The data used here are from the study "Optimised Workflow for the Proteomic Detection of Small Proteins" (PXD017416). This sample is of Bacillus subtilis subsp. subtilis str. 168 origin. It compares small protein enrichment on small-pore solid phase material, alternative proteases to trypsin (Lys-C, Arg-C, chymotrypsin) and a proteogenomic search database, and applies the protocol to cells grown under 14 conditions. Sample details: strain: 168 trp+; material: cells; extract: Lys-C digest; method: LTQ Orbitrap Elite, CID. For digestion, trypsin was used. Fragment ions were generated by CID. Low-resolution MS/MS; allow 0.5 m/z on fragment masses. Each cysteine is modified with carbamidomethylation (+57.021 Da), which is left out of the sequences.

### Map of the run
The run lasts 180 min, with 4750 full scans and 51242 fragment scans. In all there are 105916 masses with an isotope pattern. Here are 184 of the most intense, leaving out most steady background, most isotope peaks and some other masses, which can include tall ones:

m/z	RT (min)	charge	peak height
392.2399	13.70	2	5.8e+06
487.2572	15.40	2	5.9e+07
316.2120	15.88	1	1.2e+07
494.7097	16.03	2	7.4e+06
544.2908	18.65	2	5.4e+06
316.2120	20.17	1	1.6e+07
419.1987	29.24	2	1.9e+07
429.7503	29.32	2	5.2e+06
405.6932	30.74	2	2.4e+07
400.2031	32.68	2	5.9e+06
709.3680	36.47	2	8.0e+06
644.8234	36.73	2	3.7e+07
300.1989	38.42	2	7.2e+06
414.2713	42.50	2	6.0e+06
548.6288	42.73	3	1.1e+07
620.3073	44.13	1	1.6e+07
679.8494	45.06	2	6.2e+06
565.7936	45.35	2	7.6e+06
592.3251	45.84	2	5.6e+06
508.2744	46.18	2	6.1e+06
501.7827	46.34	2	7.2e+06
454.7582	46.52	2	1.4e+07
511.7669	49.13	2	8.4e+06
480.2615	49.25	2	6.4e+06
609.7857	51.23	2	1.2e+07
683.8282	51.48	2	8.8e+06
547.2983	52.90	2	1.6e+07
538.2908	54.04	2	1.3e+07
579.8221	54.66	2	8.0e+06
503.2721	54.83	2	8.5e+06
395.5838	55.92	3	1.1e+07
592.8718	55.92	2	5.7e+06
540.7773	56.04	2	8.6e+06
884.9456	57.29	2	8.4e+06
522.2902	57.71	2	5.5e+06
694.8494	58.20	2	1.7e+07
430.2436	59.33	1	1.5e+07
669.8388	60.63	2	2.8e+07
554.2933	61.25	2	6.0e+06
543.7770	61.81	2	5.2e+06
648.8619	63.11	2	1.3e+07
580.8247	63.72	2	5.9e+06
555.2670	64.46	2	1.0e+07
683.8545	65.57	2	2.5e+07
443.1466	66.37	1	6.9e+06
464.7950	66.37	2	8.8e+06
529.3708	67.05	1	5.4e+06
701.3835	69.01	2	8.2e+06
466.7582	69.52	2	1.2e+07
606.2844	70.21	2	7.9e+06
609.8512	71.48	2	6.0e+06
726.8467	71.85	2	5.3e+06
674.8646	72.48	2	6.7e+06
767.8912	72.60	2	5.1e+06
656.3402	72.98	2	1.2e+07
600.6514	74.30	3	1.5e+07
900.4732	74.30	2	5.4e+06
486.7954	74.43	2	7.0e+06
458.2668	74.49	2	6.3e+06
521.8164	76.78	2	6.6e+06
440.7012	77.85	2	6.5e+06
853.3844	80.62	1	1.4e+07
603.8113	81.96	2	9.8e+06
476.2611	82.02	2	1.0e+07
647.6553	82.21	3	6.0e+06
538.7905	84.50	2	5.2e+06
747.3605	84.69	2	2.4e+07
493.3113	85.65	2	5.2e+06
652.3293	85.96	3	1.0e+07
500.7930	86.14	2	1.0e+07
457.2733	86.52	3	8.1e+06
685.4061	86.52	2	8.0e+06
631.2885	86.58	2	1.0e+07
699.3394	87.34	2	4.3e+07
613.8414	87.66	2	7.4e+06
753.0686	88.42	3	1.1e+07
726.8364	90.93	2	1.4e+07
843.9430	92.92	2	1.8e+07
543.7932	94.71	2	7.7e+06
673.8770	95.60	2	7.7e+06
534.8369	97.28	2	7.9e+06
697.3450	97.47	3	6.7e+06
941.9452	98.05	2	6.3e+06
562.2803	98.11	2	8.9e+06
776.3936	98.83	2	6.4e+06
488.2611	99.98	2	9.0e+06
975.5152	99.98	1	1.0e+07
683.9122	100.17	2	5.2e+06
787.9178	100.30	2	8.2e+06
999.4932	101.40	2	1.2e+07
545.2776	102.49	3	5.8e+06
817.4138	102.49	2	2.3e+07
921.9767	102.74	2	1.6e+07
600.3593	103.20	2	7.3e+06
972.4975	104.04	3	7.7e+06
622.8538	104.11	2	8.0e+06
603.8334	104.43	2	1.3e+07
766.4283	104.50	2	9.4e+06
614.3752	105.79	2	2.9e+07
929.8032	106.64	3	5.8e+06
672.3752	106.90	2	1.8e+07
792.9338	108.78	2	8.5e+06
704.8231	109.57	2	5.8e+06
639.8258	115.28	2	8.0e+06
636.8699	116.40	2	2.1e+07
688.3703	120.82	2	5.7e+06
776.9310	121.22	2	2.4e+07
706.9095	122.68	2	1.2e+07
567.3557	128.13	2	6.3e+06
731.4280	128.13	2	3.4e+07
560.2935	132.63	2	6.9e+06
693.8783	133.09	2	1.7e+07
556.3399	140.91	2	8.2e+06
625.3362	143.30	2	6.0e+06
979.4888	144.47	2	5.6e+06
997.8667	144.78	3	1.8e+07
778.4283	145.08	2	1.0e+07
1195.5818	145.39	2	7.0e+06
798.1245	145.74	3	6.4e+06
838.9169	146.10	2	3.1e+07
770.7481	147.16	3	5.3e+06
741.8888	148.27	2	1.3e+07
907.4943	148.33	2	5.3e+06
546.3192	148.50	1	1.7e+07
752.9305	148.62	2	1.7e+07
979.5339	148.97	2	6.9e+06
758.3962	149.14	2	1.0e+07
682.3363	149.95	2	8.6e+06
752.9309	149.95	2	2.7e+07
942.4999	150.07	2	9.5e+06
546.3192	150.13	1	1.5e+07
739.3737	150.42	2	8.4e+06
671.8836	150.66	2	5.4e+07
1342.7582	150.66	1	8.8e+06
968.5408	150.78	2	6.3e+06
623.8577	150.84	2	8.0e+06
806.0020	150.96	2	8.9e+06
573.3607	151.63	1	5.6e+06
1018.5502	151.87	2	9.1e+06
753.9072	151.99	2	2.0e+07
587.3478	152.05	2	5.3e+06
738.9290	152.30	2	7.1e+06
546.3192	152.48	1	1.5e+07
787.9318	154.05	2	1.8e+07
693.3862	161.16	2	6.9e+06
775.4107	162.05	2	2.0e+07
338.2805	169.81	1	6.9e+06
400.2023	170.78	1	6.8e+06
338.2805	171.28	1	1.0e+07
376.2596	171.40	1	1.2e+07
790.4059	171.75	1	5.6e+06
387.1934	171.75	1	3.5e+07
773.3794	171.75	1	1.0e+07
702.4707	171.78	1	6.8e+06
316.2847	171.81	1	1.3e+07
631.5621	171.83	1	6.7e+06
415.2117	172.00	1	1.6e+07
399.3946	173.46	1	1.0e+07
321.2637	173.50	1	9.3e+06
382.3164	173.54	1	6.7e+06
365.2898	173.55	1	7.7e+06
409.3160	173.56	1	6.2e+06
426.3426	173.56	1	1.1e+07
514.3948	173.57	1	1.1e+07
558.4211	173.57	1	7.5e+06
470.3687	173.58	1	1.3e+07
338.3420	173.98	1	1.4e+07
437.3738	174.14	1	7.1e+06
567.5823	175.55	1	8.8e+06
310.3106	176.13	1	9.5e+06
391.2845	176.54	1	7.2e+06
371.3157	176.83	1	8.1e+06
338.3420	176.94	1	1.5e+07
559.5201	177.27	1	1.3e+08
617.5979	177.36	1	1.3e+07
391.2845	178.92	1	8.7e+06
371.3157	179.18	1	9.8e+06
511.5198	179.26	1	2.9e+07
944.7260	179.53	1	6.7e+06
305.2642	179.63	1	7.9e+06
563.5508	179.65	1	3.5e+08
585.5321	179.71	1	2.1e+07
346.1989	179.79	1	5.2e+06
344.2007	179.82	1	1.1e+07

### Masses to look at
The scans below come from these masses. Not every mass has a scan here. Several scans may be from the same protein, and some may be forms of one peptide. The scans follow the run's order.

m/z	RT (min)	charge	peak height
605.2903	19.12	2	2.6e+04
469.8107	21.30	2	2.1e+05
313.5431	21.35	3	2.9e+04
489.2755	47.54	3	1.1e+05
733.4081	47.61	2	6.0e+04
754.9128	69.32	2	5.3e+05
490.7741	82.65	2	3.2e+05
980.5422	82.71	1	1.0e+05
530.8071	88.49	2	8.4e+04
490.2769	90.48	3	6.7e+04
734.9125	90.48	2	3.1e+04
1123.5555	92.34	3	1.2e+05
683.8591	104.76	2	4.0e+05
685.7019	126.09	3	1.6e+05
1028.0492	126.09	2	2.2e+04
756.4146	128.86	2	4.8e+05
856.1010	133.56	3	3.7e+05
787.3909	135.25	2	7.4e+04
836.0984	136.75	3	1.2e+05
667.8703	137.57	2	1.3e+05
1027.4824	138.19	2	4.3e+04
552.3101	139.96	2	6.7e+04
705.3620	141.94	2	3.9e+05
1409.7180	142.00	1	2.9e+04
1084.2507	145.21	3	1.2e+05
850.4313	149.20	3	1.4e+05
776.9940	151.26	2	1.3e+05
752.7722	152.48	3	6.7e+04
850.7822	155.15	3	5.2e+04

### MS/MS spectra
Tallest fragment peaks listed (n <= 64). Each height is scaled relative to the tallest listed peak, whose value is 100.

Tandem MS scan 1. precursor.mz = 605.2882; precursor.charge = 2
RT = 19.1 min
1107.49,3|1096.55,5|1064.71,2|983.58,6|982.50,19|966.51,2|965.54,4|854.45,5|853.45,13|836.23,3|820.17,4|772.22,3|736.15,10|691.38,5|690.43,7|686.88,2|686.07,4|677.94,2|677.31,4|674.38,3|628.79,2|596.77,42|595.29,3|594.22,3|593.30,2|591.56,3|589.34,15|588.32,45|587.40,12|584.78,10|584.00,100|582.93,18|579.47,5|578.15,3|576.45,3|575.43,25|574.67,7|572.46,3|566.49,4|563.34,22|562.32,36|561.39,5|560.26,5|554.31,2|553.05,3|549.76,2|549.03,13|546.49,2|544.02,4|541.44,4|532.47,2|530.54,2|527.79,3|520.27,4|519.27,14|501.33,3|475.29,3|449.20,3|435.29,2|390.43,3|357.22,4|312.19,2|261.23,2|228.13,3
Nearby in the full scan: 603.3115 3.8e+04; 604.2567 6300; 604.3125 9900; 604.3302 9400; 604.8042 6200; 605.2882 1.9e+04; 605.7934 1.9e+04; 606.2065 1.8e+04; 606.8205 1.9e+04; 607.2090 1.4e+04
ID: INEYK(carb)EQDK
Est. probability: 0.90
From: Surfactin synthase subunit 3 (srfAC, Q08787)
Explained peaks: {"b2": 228.13, "b3": 357.22, "y4-H2O": 501.33, "y4": 519.27, "y8²⁺": 549.03, "b5-NH3": 674.38, "y5": 690.43, "b5": 691.38, "y6": 853.45, "y6+i": 854.45, "y7-NH3": 965.54, "y7-NH3+i": 966.51, "y7": 982.50, "y7+i": 983.58, "y8": 1096.55}

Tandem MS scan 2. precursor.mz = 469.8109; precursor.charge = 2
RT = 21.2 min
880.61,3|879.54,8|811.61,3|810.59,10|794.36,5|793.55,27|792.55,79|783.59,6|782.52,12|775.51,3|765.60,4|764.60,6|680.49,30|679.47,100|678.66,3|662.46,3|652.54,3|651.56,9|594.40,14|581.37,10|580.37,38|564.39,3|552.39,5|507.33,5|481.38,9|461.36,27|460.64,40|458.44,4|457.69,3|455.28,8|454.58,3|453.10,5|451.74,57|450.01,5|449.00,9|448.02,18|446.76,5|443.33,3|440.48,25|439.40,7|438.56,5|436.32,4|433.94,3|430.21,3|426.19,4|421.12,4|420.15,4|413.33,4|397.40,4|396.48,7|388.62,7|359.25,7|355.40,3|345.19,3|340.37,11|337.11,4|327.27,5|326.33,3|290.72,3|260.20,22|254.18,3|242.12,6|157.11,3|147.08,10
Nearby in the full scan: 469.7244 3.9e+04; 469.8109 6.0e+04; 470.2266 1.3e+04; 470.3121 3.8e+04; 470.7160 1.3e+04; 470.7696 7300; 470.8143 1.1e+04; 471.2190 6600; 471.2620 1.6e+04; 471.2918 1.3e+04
ID: RPVQVVLK
Est. probability: 0.99
From: Surfactin synthase subunit 3 (srfAC, Q08787)
Explained peaks: {"y1": 147.08, "b2": 254.18, "y2": 260.20, "b6²⁺": 340.37, "y3": 359.25, "y4": 458.44, "precursor-H2O²⁺": 460.64, "b4": 481.38, "a5": 552.39, "b5": 580.37, "b5+i": 581.37, "b6-NH3": 662.46, "b6": 679.47, "b6+i": 680.49, "b7-NH3": 775.51, "y7": 782.52, "y7+i": 783.59, "b7": 792.55, "b7+i": 793.55}

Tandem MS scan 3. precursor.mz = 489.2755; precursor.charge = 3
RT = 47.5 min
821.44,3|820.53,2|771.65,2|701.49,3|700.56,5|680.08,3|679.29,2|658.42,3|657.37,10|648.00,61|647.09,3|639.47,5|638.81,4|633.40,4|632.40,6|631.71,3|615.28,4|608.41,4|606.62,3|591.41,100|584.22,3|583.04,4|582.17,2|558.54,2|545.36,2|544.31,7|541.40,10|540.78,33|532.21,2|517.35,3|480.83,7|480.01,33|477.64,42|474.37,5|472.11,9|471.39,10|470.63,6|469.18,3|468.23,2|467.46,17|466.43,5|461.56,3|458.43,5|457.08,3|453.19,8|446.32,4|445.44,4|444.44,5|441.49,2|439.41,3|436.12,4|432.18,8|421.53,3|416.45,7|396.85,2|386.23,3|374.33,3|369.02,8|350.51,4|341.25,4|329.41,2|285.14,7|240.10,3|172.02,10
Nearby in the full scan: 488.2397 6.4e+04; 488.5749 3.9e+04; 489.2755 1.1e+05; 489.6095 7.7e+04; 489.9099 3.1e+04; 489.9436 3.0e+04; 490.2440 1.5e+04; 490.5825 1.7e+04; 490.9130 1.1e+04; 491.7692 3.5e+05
ID: GNITTHANIQGLVK
Est. probability: 0.99
From: Surfactin synthase subunit 3 (srfAC, Q08787)
Explained peaks: {"b2": 172.02, "b3": 285.14, "y3-H2O": 341.25, "b5-H2O": 469.18, "y10²⁺": 540.78, "y5": 544.31, "y5+i": 545.36, "y11²⁺": 591.41, "y12²⁺": 648.00, "y6": 657.37, "y6+i": 658.42}

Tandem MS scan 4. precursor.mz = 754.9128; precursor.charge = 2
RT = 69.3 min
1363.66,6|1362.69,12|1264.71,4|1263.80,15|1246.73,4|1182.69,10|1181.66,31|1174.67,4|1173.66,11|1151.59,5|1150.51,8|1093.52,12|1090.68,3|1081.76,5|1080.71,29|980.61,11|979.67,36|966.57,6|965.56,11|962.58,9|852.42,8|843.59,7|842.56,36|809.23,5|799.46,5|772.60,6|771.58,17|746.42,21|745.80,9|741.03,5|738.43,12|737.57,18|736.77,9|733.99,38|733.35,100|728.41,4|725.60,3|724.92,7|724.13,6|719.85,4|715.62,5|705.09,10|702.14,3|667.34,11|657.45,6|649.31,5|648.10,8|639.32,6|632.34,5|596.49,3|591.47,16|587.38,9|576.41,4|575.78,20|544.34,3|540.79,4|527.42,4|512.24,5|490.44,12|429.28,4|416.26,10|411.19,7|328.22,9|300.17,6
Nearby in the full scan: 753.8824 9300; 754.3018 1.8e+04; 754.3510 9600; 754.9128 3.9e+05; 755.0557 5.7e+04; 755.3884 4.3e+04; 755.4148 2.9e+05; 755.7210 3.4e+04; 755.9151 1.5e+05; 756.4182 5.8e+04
Against scan 3, this peptide measures about 43.01 Da heavier. Recurring here: that scan's y5, y6, y10²⁺, y11²⁺ and y12²⁺. Moved by the same mass: scan 3's b3 to 328.22.
ID: (carb)-GNITTHANIQGLVK
Est. probability: 0.85
From: Surfactin synthase subunit 3 (srfAC, Q08787)
Explained peaks: {"a3": 300.17, "b3": 328.22, "b4-H2O": 411.19, "y4": 416.26, "b4": 429.28, "y9²⁺": 490.44, "b5-H2O": 512.24, "y5-NH3": 527.42, "y10²⁺": 540.79, "y5": 544.34, "y11²⁺": 591.47, "y12²⁺": 648.10, "y6": 657.45, "b6": 667.34, "y13²⁺": 705.09, "b7": 738.43, "precursor-H2O²⁺": 745.80, "y7": 771.58, "y7+i": 772.60, "y8": 842.56, "y8+i": 843.59, "b8": 852.42, "y9-NH3": 962.58, "b9": 965.56, "b9+i": 966.57, "y9": 979.67, "y9+i": 980.61, "y10": 1080.71, "y10+i": 1081.76, "b10": 1093.52, "b11": 1150.51, "b11+i": 1151.59, "y11": 1181.66, "y11+i": 1182.69, "b12-NH3": 1246.73, "b12": 1263.80, "b12+i": 1264.71, "b13": 1362.69, "b13+i": 1363.66}

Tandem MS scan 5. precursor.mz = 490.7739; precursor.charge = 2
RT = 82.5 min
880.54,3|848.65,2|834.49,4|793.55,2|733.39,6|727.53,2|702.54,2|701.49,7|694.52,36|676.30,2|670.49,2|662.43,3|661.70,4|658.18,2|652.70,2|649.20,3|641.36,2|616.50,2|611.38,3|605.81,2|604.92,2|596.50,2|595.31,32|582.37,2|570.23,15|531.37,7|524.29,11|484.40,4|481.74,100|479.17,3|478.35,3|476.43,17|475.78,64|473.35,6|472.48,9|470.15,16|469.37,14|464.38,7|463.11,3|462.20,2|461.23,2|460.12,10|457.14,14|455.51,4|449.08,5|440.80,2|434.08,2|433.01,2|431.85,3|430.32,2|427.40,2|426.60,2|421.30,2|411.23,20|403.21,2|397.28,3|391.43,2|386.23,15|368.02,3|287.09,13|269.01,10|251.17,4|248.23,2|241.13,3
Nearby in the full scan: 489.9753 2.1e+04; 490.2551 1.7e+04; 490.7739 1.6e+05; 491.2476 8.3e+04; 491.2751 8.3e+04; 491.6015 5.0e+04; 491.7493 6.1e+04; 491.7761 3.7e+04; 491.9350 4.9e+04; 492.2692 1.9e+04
ID: (carb)-GSVVALYTK
Est. probability: 0.90
From: Surfactin synthase subunit 3 (srfAC, Q08787)
Explained peaks: {"y2": 248.23, "b3-H2O": 269.01, "b3": 287.09, "b4": 386.23, "y7²⁺": 397.28, "y3": 411.23, "y8²⁺": 440.80, "b5": 457.14, "precursor-H2O²⁺": 481.74, "y4": 524.29, "b6": 570.23, "y5": 595.31, "y5+i": 596.50, "y6-H2O": 676.30, "y6": 694.52, "b7": 733.39, "y7": 793.55, "b8": 834.49, "y8": 880.54}

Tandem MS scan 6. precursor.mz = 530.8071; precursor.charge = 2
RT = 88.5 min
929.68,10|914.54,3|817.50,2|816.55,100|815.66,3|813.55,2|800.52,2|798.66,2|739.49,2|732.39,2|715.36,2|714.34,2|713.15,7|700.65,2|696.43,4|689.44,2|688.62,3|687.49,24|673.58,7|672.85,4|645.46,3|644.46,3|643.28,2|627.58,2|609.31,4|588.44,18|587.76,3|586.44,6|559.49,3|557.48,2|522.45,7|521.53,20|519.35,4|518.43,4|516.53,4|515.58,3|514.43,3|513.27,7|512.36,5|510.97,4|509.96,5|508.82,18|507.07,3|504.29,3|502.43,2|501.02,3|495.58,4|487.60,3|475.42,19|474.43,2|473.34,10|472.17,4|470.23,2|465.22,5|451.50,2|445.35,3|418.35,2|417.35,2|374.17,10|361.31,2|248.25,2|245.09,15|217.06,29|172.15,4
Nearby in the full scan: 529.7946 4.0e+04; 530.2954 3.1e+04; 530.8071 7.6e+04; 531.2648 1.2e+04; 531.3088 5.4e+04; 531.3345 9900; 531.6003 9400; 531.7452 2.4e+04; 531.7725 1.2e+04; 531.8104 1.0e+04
ID: MIEVLNLTK
Est. probability: 0.99
From: Uncharacterized ABC transporter ATP-binding protein YybJ (yybJ, P37494)
Explained peaks: {"a2": 217.06, "b2": 245.09, "y2": 248.25, "y3": 361.31, "b3": 374.17, "a4": 445.35, "b4": 473.34, "b4+i": 474.43, "y4": 475.42, "b5": 586.44, "y5": 588.44, "y6": 687.49, "y6+i": 688.62, "b7": 813.55, "y7": 816.55, "y7+i": 817.50, "b8": 914.54, "y8": 929.68}

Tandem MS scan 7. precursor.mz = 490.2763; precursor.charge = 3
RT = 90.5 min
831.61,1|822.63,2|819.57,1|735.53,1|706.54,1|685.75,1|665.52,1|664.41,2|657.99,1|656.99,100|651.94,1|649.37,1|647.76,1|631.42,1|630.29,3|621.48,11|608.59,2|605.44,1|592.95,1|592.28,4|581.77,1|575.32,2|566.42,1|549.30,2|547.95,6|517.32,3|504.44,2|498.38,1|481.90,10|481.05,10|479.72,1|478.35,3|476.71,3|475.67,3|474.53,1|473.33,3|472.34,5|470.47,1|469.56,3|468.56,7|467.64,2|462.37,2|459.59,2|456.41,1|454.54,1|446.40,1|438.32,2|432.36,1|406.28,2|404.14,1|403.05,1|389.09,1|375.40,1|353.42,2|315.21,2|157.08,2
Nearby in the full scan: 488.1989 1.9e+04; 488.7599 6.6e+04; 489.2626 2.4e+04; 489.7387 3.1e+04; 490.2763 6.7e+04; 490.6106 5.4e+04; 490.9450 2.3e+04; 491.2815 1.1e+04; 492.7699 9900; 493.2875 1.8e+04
ID: GVAFVHDILLQEK
Est. probability: 0.99
From: Uncharacterized ABC transporter ATP-binding protein YybJ (yybJ, P37494)
Explained peaks: {"b2": 157.08, "b9²⁺": 476.71, "y4": 517.32, "y9²⁺": 547.95, "y10²⁺": 621.48, "y5": 630.29, "y5+i": 631.42, "y11²⁺": 656.99}

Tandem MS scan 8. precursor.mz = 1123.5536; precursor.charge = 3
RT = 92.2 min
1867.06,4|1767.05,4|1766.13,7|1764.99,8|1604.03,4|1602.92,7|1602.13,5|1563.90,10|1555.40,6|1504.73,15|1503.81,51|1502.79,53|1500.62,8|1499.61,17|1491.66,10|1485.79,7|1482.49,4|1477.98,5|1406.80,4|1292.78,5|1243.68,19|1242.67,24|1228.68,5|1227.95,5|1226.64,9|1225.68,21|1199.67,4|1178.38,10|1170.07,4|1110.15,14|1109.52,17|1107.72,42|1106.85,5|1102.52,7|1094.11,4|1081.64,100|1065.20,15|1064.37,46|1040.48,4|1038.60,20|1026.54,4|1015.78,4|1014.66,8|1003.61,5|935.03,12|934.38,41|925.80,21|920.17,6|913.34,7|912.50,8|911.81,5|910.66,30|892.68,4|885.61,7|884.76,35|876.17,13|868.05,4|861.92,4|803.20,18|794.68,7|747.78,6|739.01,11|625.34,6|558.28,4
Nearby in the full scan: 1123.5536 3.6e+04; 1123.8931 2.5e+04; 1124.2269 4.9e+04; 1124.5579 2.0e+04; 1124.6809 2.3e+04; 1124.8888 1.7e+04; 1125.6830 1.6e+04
ID: (carb)-RLQEQSLQSEPHQYVPLYDIQSQADQPK
Est. probability: 0.35
From: Surfactin synthase subunit 3 (srfAC, Q08787), if the peptide is right
Explained peaks: {"y5": 558.28, "b12²⁺": 739.01, "b13²⁺": 803.20, "b14²⁺": 884.76, "b15²⁺": 934.38, "y9": 1014.66, "b8": 1026.54, "y18²⁺": 1064.37, "b19²⁺": 1178.38, "b20-H2O²⁺ or b10-NH3": 1225.68, "b10": 1242.67, "b10+i": 1243.68, "y13-NH3": 1485.79, "b25²⁺": 1499.61, "y13": 1502.79, "y13+i": 1503.81, "b27-H2O²⁺": 1602.92, "y15": 1764.99, "y15+i": 1766.13, "b15": 1867.06}

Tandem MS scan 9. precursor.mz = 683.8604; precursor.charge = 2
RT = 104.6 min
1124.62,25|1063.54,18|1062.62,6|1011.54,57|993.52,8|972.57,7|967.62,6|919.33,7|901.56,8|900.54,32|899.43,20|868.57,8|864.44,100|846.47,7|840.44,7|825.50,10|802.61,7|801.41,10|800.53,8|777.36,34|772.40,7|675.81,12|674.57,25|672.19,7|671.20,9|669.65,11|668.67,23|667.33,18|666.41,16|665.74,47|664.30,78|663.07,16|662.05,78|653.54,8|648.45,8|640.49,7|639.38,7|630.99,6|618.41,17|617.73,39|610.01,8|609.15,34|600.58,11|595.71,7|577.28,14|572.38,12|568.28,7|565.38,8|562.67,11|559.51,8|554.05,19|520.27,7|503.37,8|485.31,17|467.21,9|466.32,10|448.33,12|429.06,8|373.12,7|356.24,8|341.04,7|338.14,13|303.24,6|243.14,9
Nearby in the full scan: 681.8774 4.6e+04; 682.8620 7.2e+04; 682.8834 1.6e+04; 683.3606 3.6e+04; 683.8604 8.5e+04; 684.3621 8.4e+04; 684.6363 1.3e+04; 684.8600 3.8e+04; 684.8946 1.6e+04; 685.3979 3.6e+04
ID: ELLFSLSEAETK
Est. probability: 0.99
From: Surfactin synthase subunit 3 (srfAC, Q08787)
Explained peaks: {"b2": 243.14, "b3-H2O": 338.14, "b3": 356.24, "y4": 448.33, "b4-H2O": 485.31, "b4": 503.37, "b5-H2O": 572.38, "y5": 577.28, "y6": 664.30, "b7-H2O": 772.40, "y7": 777.36, "y8-H2O": 846.47, "y8": 864.44, "b9-H2O": 972.57, "y9-H2O": 993.52, "y9": 1011.54, "y10": 1124.62}

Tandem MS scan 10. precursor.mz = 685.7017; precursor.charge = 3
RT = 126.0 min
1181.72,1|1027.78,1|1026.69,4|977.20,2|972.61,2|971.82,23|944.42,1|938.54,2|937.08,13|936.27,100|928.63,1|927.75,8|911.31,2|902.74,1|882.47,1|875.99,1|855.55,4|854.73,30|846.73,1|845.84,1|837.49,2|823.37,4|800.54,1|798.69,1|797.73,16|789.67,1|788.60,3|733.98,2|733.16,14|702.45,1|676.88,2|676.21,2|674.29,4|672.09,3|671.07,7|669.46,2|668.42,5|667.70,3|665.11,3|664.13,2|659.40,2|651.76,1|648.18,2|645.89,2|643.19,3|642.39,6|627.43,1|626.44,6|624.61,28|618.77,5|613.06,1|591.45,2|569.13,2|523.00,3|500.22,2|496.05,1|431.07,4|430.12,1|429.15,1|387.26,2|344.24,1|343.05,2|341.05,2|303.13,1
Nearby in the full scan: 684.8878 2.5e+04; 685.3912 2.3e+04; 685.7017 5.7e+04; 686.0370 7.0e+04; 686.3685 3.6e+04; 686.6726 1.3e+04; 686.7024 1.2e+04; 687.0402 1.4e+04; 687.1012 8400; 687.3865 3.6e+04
ID: LAYNENVFDEAFILRLK
Est. probability: 0.99
From: Surfactin synthase subunit 3 (srfAC, Q08787)
Explained peaks: {"y10²⁺": 626.44, "y5": 642.39, "y11²⁺": 676.21, "y12²⁺": 733.16, "y13-H2O²⁺": 788.60, "y13²⁺": 797.73, "y14²⁺": 854.73, "y15²⁺": 936.27, "y16²⁺": 971.82}

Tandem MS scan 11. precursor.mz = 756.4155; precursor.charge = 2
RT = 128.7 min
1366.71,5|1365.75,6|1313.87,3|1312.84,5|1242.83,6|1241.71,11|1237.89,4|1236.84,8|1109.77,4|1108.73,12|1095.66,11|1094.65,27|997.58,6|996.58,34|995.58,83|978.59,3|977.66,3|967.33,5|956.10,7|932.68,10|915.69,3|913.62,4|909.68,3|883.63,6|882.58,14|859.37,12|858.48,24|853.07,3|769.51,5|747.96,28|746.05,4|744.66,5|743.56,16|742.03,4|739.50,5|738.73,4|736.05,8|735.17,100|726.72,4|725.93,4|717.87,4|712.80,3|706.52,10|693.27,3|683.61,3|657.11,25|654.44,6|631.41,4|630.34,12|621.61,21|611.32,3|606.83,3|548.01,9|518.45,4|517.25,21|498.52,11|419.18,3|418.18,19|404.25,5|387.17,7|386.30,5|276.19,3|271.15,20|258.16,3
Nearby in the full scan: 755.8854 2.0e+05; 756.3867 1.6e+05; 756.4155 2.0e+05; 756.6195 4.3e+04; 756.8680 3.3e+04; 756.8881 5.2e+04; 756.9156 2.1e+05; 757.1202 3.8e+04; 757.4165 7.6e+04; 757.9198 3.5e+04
Relative to scan 7, this peptide measures about 43.01 Da heavier. Shared peaks include that scan's y5, y9²⁺, y10²⁺ and y11²⁺.
ID: (carb)-GVAFVHDILLQEK
Est. probability: 0.90
From: Uncharacterized ABC transporter ATP-binding protein YybJ (yybJ, P37494)
Explained peaks: {"y2-H2O": 258.16, "b3": 271.15, "y2": 276.19, "y3-H2O": 386.30, "y3-NH3": 387.17, "y3": 404.25, "b4": 418.18, "b4+i": 419.18, "y8²⁺ or b9²⁺": 498.52, "y4 or b5": 517.25, "y9²⁺": 548.01, "y10²⁺": 621.61, "y5": 630.34, "y5+i": 631.41, "b6": 654.44, "y11²⁺": 657.11, "y12²⁺": 706.52, "y6": 743.56, "y6+i": 744.66, "b7": 769.51, "y7": 858.48, "y7+i": 859.37, "b8": 882.58, "b8+i": 883.63, "y8": 995.58, "y8+i": 996.58, "y9": 1094.65, "y9+i": 1095.66, "b10": 1108.73, "b10+i": 1109.77, "b11": 1236.84, "b11+i": 1237.89, "y10": 1241.71, "y10+i": 1242.83, "y11": 1312.84, "y11+i": 1313.87, "b12": 1365.75, "b12+i": 1366.71}

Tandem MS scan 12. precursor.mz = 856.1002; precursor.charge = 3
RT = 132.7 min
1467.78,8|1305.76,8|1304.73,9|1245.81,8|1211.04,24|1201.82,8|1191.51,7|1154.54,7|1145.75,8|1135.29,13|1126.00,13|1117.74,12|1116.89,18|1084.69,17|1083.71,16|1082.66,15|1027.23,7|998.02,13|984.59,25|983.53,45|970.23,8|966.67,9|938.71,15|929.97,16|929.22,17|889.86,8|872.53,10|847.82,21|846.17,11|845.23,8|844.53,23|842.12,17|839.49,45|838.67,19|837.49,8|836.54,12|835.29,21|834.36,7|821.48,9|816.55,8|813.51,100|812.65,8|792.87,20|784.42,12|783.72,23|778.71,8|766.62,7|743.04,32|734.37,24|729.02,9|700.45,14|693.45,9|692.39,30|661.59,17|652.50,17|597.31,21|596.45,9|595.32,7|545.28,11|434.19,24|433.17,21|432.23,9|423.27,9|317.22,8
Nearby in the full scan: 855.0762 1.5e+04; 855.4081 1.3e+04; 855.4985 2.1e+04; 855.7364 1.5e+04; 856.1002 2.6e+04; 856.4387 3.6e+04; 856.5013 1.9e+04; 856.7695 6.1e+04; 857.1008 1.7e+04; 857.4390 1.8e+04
ID: QGLTYRGISSEEYVQYFLDGLK
Est. probability: 0.99
From: Uncharacterized oxidoreductase DltE (dltE, P39577)
Explained peaks: {"y3": 317.22, "y4": 432.23, "y5": 545.28, "b12-H2O²⁺": 652.50, "b12²⁺": 661.59, "y6": 692.39, "y6+i": 693.45, "b13²⁺": 743.04, "b14²⁺": 792.87, "y21³⁺": 813.51, "y14²⁺": 839.49, "b8-NH3": 872.53, "y8": 983.53, "y8+i": 984.59, "y9": 1082.66, "b20²⁺": 1154.54, "y20²⁺": 1191.51, "b21-H2O²⁺": 1201.82, "y10": 1245.81}

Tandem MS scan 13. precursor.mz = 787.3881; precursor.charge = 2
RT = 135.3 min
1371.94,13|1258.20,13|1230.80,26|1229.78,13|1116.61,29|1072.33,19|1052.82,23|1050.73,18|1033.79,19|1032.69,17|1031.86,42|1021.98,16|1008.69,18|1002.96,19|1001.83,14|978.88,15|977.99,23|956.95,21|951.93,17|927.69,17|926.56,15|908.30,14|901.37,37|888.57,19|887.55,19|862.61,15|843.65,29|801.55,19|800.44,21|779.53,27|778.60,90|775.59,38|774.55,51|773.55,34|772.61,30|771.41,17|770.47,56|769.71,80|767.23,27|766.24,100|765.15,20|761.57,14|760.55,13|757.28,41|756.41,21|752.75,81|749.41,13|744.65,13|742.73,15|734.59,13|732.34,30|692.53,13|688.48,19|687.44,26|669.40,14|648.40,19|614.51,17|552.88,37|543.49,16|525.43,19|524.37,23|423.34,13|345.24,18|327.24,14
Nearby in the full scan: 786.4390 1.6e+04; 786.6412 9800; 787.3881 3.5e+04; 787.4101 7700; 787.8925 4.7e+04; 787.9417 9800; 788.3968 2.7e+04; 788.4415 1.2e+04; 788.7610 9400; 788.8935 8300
ID: (carb)-TTVLDNISYTFEK
Est. probability: 0.75
From: Uncharacterized ABC transporter ATP-binding protein YybJ (yybJ, P37494), if the peptide is right
Explained peaks: {"b3-H2O": 327.24, "b3": 345.24, "y3": 423.34, "y4": 524.37, "b6-H2O or y5-H2O": 669.40, "y5 or b6": 687.44, "y6-H2O": 756.41, "y6": 774.55, "precursor-H2O²⁺": 778.60, "b7": 800.44, "y7 or b8": 887.55, "b9": 1050.73, "y9": 1116.61, "y10": 1229.78}

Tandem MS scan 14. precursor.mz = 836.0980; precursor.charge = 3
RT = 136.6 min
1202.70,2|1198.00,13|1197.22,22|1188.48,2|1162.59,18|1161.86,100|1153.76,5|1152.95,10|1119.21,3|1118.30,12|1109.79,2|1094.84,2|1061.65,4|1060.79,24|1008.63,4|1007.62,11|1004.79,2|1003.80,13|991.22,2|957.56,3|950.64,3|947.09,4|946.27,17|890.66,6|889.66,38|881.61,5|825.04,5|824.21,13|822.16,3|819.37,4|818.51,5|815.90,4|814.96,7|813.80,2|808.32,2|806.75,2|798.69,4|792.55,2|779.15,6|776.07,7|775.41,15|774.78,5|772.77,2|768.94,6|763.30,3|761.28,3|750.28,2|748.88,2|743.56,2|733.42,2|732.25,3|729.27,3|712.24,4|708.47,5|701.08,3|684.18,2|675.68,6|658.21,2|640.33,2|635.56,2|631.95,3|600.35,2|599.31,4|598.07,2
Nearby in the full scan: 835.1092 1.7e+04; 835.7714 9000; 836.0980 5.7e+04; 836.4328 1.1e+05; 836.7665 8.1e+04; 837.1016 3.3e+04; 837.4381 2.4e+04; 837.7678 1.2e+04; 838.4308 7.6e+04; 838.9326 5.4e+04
ID: IASDNDILDSISRVGLENFNSVK
Est. probability: 0.99
From: Uncharacterized ABC transporter ATP-binding protein YybJ (yybJ, P37494)
Explained peaks: {"y6": 708.47, "b7": 729.27, "y14²⁺": 775.41, "y16²⁺": 889.66, "y17²⁺": 946.27, "y8": 950.64, "y18²⁺": 1003.80, "y9": 1007.62, "y9+i": 1008.63, "y19²⁺": 1060.79, "y20²⁺": 1118.30, "y21-H2O²⁺ or y21-NH3²⁺": 1152.95, "y21²⁺": 1161.86, "y22²⁺": 1197.22}

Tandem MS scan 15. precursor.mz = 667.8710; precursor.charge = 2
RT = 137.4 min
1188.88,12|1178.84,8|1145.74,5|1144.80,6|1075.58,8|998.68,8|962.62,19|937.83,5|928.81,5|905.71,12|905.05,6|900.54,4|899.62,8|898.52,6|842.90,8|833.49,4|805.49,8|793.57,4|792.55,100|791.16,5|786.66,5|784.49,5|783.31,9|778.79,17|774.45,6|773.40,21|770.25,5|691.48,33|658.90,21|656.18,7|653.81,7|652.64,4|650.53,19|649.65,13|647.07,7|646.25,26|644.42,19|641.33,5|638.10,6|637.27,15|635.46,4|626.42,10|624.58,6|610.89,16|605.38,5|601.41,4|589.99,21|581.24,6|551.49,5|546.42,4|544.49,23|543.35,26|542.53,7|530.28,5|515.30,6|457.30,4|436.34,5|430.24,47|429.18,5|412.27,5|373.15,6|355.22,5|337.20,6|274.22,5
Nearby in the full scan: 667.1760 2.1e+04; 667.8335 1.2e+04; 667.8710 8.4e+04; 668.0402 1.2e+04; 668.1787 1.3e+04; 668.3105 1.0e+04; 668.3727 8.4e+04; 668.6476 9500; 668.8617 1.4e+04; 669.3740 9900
ID: (carb)-LSEGITFNGLLK
Est. probability: 0.85
From: Surfactin synthase subunit 3 (srfAC, Q08787)
Explained peaks: {"b4-H2O": 412.27, "b4": 430.24, "a5": 515.30, "b5": 543.35, "y10²⁺": 546.42, "y11²⁺": 589.99, "b6-H2O": 626.42, "b6": 644.42, "precursor-H2O²⁺": 658.90, "y6": 691.48, "b7-H2O": 773.40, "y7": 792.55, "y7+i": 793.57, "y8": 905.71, "y9 or b9": 962.62, "b10": 1075.58, "y11": 1178.84, "b11": 1188.88}

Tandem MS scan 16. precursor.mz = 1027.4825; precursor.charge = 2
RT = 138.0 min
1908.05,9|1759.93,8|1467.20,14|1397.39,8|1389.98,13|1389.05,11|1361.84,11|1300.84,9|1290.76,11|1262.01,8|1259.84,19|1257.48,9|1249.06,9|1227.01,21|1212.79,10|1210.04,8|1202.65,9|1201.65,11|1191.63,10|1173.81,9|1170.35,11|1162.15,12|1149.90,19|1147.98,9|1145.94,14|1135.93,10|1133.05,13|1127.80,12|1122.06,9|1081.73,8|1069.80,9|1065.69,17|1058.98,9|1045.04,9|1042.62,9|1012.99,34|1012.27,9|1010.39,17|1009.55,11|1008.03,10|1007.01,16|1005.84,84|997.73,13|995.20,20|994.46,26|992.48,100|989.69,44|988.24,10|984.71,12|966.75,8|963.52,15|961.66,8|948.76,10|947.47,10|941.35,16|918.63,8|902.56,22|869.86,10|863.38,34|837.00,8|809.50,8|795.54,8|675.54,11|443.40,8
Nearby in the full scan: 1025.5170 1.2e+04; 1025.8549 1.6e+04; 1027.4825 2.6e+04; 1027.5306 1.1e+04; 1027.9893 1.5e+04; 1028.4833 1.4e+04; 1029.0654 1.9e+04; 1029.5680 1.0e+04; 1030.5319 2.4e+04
ID: (carb)-SNYDLNLMASPGDEMLIK
Est. probability: 0.40
From: Surfactin synthase subunit 3 (srfAC, Q08787), if the peptide is right
Explained peaks: {"b7": 863.38, "y8": 902.56, "y9": 989.69, "b8": 994.46, "y10-H2O": 1042.62, "b9": 1065.69, "y11": 1191.63, "b17": 1908.05}

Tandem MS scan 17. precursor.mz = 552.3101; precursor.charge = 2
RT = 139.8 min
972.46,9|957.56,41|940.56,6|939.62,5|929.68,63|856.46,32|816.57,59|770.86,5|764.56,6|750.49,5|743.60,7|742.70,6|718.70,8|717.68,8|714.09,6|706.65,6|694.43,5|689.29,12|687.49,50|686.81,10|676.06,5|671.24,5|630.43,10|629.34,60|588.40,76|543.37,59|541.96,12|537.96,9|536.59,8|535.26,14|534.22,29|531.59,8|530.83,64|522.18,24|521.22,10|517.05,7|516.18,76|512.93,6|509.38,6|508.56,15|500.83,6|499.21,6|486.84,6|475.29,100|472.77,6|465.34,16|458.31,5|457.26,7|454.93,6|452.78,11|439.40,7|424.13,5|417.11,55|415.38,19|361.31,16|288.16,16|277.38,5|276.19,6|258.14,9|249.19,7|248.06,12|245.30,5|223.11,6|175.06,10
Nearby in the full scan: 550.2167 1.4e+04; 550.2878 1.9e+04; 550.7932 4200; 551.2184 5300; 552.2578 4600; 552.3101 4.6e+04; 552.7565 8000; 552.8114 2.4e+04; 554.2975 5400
Against scan 6, this peptide measures about 43.01 Da heavier. The peaks in common include scan 6's y2, y3, y4, y5, y6, y7 and y8. Shifted by that mass: that scan's b2 to 288.16, b3 to 417.11, b4 to 516.18, b5 to 629.34, b7 to 856.46.
ID: (carb)-MIEVLNLTK
Est. probability: 0.90
From: Uncharacterized ABC transporter ATP-binding protein YybJ (yybJ, P37494)
Explained peaks: {"b1": 175.06, "y2": 248.06, "b2": 288.16, "y3": 361.31, "b3": 417.11, "y4-H2O": 457.26, "y8²⁺": 465.34, "y4": 475.29, "b4": 516.18, "b4+i": 517.05, "precursor-H2O²⁺": 543.37, "y5": 588.40, "b5": 629.34, "b5+i": 630.43, "y6": 687.49, "y7": 816.57, "b7": 856.46, "y8": 929.68, "b8-H2O": 939.62, "b8-NH3": 940.56, "b8": 957.56}

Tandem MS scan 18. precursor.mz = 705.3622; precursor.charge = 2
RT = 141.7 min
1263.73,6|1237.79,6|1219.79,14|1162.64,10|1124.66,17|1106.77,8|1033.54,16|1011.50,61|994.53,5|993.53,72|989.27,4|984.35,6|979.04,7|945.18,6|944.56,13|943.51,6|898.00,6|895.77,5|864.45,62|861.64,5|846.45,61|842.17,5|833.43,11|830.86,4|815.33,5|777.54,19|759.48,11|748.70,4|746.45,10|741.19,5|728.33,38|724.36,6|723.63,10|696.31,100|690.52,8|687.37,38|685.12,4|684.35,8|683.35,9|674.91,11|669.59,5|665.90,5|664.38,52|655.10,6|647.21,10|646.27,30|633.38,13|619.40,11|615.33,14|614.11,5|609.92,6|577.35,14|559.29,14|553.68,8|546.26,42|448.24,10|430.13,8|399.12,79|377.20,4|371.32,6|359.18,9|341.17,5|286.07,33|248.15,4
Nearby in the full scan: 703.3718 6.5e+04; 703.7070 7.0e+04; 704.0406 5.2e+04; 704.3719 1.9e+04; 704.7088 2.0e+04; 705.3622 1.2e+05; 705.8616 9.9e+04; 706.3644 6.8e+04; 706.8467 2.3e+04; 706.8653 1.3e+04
Relative to scan 9, the neutral mass is about 43.00 Da heavier. Recurring here: scan 9's y4, y5, y6, y7, y8, y9 and y10. Shifted by that mass: scan 9's b2 to 286.07, b3 to 399.12, b4 to 546.26.
ID: (carb)-ELLFSLSEAETK
Est. probability: 0.90
From: Surfactin synthase subunit 3 (srfAC, Q08787)
Explained peaks: {"y2": 248.15, "b2": 286.07, "y3-H2O": 359.18, "a3": 371.32, "y3": 377.20, "b3": 399.12, "y4": 448.24, "b4": 546.26, "y5-H2O": 559.29, "y5": 577.35, "b5-H2O": 615.33, "y11²⁺": 619.40, "b5": 633.38, "y6-H2O": 646.27, "y6-H2O+i": 647.21, "y6": 664.38, "precursor-H2O²⁺": 696.31, "b6-H2O": 728.33, "b6": 746.45, "y7-H2O": 759.48, "y7": 777.54, "b7": 833.43, "y8": 864.45, "b8-H2O": 944.56, "y9": 1011.50, "b9": 1033.54, "y10": 1124.66, "b10": 1162.64, "y11": 1237.79, "b11": 1263.73}

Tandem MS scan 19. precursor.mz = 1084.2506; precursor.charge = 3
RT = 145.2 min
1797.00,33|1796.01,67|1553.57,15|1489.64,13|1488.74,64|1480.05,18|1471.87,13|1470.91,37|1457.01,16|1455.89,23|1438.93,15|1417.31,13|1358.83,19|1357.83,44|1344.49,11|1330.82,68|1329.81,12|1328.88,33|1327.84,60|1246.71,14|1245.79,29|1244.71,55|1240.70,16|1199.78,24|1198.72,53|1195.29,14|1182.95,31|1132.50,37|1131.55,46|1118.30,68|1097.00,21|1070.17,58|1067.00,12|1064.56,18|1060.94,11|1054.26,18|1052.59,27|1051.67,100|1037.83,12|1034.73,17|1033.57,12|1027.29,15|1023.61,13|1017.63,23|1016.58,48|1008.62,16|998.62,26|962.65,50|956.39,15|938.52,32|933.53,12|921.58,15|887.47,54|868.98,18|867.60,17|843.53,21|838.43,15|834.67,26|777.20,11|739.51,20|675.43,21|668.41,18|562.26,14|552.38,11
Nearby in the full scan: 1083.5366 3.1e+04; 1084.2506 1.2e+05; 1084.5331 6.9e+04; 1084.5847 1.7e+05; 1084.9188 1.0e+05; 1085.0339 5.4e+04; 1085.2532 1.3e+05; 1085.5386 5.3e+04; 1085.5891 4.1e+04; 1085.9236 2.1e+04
ID: (carb)-QRLNIAQAIFEKPDILLLDEPTNAIDEK
Est. probability: 0.85
From: Uncharacterized ABC transporter ATP-binding protein YybJ (yybJ, P37494)
Explained peaks: {"b5": 668.41, "b6": 739.51, "b13²⁺": 777.20, "b14²⁺": 834.67, "y22³⁺": 838.43, "b7": 867.60, "y8": 887.47, "b8-NH3": 921.58, "b8": 938.52, "y17²⁺": 962.65, "y9-H2O": 998.62, "y9": 1016.58, "y9+i": 1017.63, "y18²⁺": 1027.29, "b9-H2O": 1033.57, "b9-NH3": 1034.73, "b9": 1051.67, "b9+i": 1052.59, "b18²⁺": 1060.94, "b19²⁺": 1118.30, "y10": 1131.55, "y10+i": 1132.50, "b20²⁺": 1182.95, "b10": 1198.72, "b10+i": 1199.78, "y11": 1244.71, "y11+i": 1245.79, "b11": 1327.84, "b11+i": 1328.88, "y12": 1357.83, "y12+i": 1358.83, "b12-NH3": 1438.93, "b12": 1455.89, "b12+i": 1457.01, "y13": 1470.91, "y13+i": 1471.87, "b26²⁺": 1488.74, "y16": 1796.01, "y16+i": 1797.00}

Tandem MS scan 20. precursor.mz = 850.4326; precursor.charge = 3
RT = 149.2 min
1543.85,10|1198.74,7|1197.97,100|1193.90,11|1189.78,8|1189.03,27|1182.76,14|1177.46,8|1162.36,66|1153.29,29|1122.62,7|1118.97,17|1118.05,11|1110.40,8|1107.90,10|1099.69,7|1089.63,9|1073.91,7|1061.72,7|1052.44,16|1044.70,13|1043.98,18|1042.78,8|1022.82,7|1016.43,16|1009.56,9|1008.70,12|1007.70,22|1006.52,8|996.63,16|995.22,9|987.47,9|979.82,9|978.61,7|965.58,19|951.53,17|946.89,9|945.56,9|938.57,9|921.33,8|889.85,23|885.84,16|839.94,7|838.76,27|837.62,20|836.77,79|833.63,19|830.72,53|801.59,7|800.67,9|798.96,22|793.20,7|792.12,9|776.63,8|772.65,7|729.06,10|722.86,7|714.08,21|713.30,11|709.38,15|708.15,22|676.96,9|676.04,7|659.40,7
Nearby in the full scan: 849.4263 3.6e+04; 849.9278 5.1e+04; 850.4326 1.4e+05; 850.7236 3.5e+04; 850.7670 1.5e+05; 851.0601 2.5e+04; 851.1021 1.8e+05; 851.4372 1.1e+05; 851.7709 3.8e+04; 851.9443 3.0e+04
ID: (carb)-IASDNDILDSISRVGLENFNSVK
Est. probability: 0.30
From: Uncharacterized ABC transporter ATP-binding protein YybJ (yybJ, P37494), if the peptide is right
Explained peaks: {"b6": 659.40, "b7": 772.65, "b15²⁺": 800.67, "y16²⁺": 889.85, "b18²⁺": 978.61, "y9": 1007.70, "y9+i": 1008.70, "y10-NH3": 1089.63, "b11-H2O": 1182.76}

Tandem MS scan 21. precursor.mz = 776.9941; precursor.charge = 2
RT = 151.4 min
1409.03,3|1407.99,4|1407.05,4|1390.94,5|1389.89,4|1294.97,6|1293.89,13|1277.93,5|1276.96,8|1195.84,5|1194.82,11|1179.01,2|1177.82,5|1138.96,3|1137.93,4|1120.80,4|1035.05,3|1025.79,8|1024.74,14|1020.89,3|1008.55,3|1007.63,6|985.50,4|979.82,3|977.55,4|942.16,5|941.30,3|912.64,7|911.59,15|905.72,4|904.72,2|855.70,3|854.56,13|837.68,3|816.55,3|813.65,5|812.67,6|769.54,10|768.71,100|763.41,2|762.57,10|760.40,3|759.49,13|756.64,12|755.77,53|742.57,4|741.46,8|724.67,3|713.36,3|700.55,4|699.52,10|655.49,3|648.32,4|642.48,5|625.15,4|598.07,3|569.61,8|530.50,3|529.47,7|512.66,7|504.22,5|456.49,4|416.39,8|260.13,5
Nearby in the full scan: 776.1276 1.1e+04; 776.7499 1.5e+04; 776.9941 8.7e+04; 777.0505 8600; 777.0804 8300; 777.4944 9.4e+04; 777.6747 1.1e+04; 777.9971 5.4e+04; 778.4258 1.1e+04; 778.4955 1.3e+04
ID: (carb)-RSLELVIGILGVLK
Est. probability: 0.55
From: Surfactin synthase subunit 3 (srfAC, Q08787), if the peptide is right
Explained peaks: {"y4": 416.39, "y5": 529.47, "y5+i": 530.50, "y7": 699.52, "y7+i": 700.55, "b6": 741.46, "b6+i": 742.57, "y8": 812.67, "b7": 854.56, "b7+i": 855.70, "b8": 911.59, "b8+i": 912.64, "b9-NH3": 1007.63, "b9-NH3+i": 1008.55, "b9 or y10": 1024.74, "b10-NH3": 1120.80, "b10": 1137.93, "b10+i": 1138.96, "b11-NH3": 1177.82, "b11-NH3+i": 1179.01, "b11": 1194.82, "b11+i": 1195.84, "b12": 1293.89, "b12+i": 1294.97, "b13-NH3": 1389.89, "b13": 1407.05, "b13+i": 1407.99}

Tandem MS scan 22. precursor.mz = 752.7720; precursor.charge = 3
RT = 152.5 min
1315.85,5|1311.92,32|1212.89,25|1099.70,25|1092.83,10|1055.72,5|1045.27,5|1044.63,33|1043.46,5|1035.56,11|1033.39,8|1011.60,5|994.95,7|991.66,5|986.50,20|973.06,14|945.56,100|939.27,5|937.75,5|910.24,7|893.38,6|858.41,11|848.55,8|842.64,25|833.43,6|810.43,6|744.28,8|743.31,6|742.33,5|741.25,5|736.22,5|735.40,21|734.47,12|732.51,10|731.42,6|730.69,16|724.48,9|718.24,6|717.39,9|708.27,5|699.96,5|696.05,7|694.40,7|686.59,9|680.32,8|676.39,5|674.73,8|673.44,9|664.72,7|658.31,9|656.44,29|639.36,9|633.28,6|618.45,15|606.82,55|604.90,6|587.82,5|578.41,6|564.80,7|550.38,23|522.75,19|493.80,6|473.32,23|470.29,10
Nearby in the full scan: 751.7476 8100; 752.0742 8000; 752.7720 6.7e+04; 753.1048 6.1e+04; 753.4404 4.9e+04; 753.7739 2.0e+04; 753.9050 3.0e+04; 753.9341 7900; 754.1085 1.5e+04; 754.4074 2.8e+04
ID: (carb)-TMLLRALSGLIVPTEGSITIK
Est. probability: 0.70
From: Uncharacterized ABC transporter ATP-binding protein YybJ (yybJ, P37494), if the peptide is right
Explained peaks: {"y9²⁺": 473.32, "b9²⁺": 493.80, "y10²⁺": 522.75, "b10²⁺": 550.38, "b11²⁺": 606.82, "y6": 618.45, "b12²⁺": 656.44, "b5": 658.31, "y13²⁺": 664.72, "y14²⁺": 708.27, "b7": 842.64, "y9": 945.56, "b9": 986.50, "y10": 1044.63, "b20²⁺": 1055.72, "b10": 1099.70, "b11": 1212.89, "b12": 1311.92}

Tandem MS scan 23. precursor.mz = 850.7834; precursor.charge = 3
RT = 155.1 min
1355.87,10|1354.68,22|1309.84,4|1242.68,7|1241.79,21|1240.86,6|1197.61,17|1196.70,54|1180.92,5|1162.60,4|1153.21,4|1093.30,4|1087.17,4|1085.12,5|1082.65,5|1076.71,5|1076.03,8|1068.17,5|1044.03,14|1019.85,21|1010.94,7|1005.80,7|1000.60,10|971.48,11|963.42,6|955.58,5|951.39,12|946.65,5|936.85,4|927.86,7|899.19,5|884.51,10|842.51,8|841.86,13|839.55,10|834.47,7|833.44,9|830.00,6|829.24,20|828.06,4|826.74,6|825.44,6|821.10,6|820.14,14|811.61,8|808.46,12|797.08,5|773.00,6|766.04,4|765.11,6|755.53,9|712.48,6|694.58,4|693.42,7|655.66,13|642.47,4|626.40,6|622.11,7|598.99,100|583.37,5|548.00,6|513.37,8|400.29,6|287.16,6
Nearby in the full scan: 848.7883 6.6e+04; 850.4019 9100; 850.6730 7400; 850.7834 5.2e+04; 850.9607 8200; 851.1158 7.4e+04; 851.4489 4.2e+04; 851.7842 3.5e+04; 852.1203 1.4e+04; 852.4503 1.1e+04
ID: (carb)-SVGLIIENMQLLPQYDAFTNLK
Est. probability: 0.85
From: Uncharacterized ABC transporter ATP-binding protein YybJ (yybJ, P37494)
Explained peaks: {"b3": 287.16, "b4": 400.29, "b5": 513.37, "y10²⁺": 598.99, "b6": 626.40, "y11²⁺": 655.66, "y6": 693.42, "b7": 755.53, "y7": 808.46, "y14²⁺": 841.86, "y8": 971.48, "b9": 1000.60, "y17²⁺": 1019.85, "y9-NH3": 1082.65, "y10": 1196.70, "y10+i": 1197.61, "b11": 1241.79, "b11+i": 1242.68, "y11": 1309.84, "b12": 1354.68, "b12+i": 1355.87}

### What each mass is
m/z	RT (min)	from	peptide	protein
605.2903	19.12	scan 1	INEYK(carb)EQDK	srfAC
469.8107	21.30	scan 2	RPVQVVLK	srfAC
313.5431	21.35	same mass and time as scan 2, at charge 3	RPVQVVLK	srfAC
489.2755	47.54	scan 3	GNITTHANIQGLVK	srfAC
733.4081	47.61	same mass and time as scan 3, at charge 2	GNITTHANIQGLVK	srfAC
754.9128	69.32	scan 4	(carb)-GNITTHANIQGLVK	srfAC
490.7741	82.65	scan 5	(carb)-GSVVALYTK	srfAC
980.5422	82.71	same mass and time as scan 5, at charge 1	(carb)-GSVVALYTK	srfAC
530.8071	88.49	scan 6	MIEVLNLTK	yybJ
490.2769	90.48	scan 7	GVAFVHDILLQEK	yybJ
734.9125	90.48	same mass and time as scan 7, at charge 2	GVAFVHDILLQEK	yybJ
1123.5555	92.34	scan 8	(carb)-RLQEQSLQSEPHQYVPLYDIQSQADQPK (only a guess)	srfAC, if the peptide is right
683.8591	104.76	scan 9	ELLFSLSEAETK	srfAC
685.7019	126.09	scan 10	LAYNENVFDEAFILRLK	srfAC
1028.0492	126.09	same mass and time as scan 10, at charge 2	LAYNENVFDEAFILRLK	srfAC
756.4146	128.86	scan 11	(carb)-GVAFVHDILLQEK	yybJ
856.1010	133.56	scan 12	QGLTYRGISSEEYVQYFLDGLK	dltE
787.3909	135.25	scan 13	(carb)-TTVLDNISYTFEK (uncertain)	yybJ, if the peptide is right
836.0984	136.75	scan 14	IASDNDILDSISRVGLENFNSVK	yybJ
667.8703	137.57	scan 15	(carb)-LSEGITFNGLLK	srfAC
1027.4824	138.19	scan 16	(carb)-SNYDLNLMASPGDEMLIK (only a guess)	srfAC, if the peptide is right
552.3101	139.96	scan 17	(carb)-MIEVLNLTK	yybJ
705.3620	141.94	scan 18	(carb)-ELLFSLSEAETK	srfAC
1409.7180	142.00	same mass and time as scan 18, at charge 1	(carb)-ELLFSLSEAETK	srfAC
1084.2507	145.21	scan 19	(carb)-QRLNIAQAIFEKPDILLLDEPTNAIDEK	yybJ
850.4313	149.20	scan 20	(carb)-IASDNDILDSISRVGLENFNSVK (only a guess)	yybJ, if the peptide is right
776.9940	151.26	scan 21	(carb)-RSLELVIGILGVLK (uncertain)	srfAC, if the peptide is right
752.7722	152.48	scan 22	(carb)-TMLLRALSGLIVPTEGSITIK (uncertain)	yybJ, if the peptide is right
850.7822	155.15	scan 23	(carb)-SVGLIIENMQLLPQYDAFTNLK	yybJ

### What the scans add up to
- Scans 1, 2, 3, 4, 5, 9, 10, 15 and 18: 7 peptides of Surfactin synthase subunit 3 (srfAC, Q08787). These scans cover residues 77-84, 107-115, 230-241, 308-319, 402-418, 514-522 and 624-637 of its 1275 residues. Scans 8, 16 and 21 may belong here too.
- Scans 6, 7, 11, 14, 17, 19 and 23: 5 peptides of Uncharacterized ABC transporter ATP-binding protein YybJ (yybJ, P37494). These scans cover residues 1-9, 74-95, 103-125 and 135-175 of its 218 residues. Scans 13, 20 and 22 may belong here too.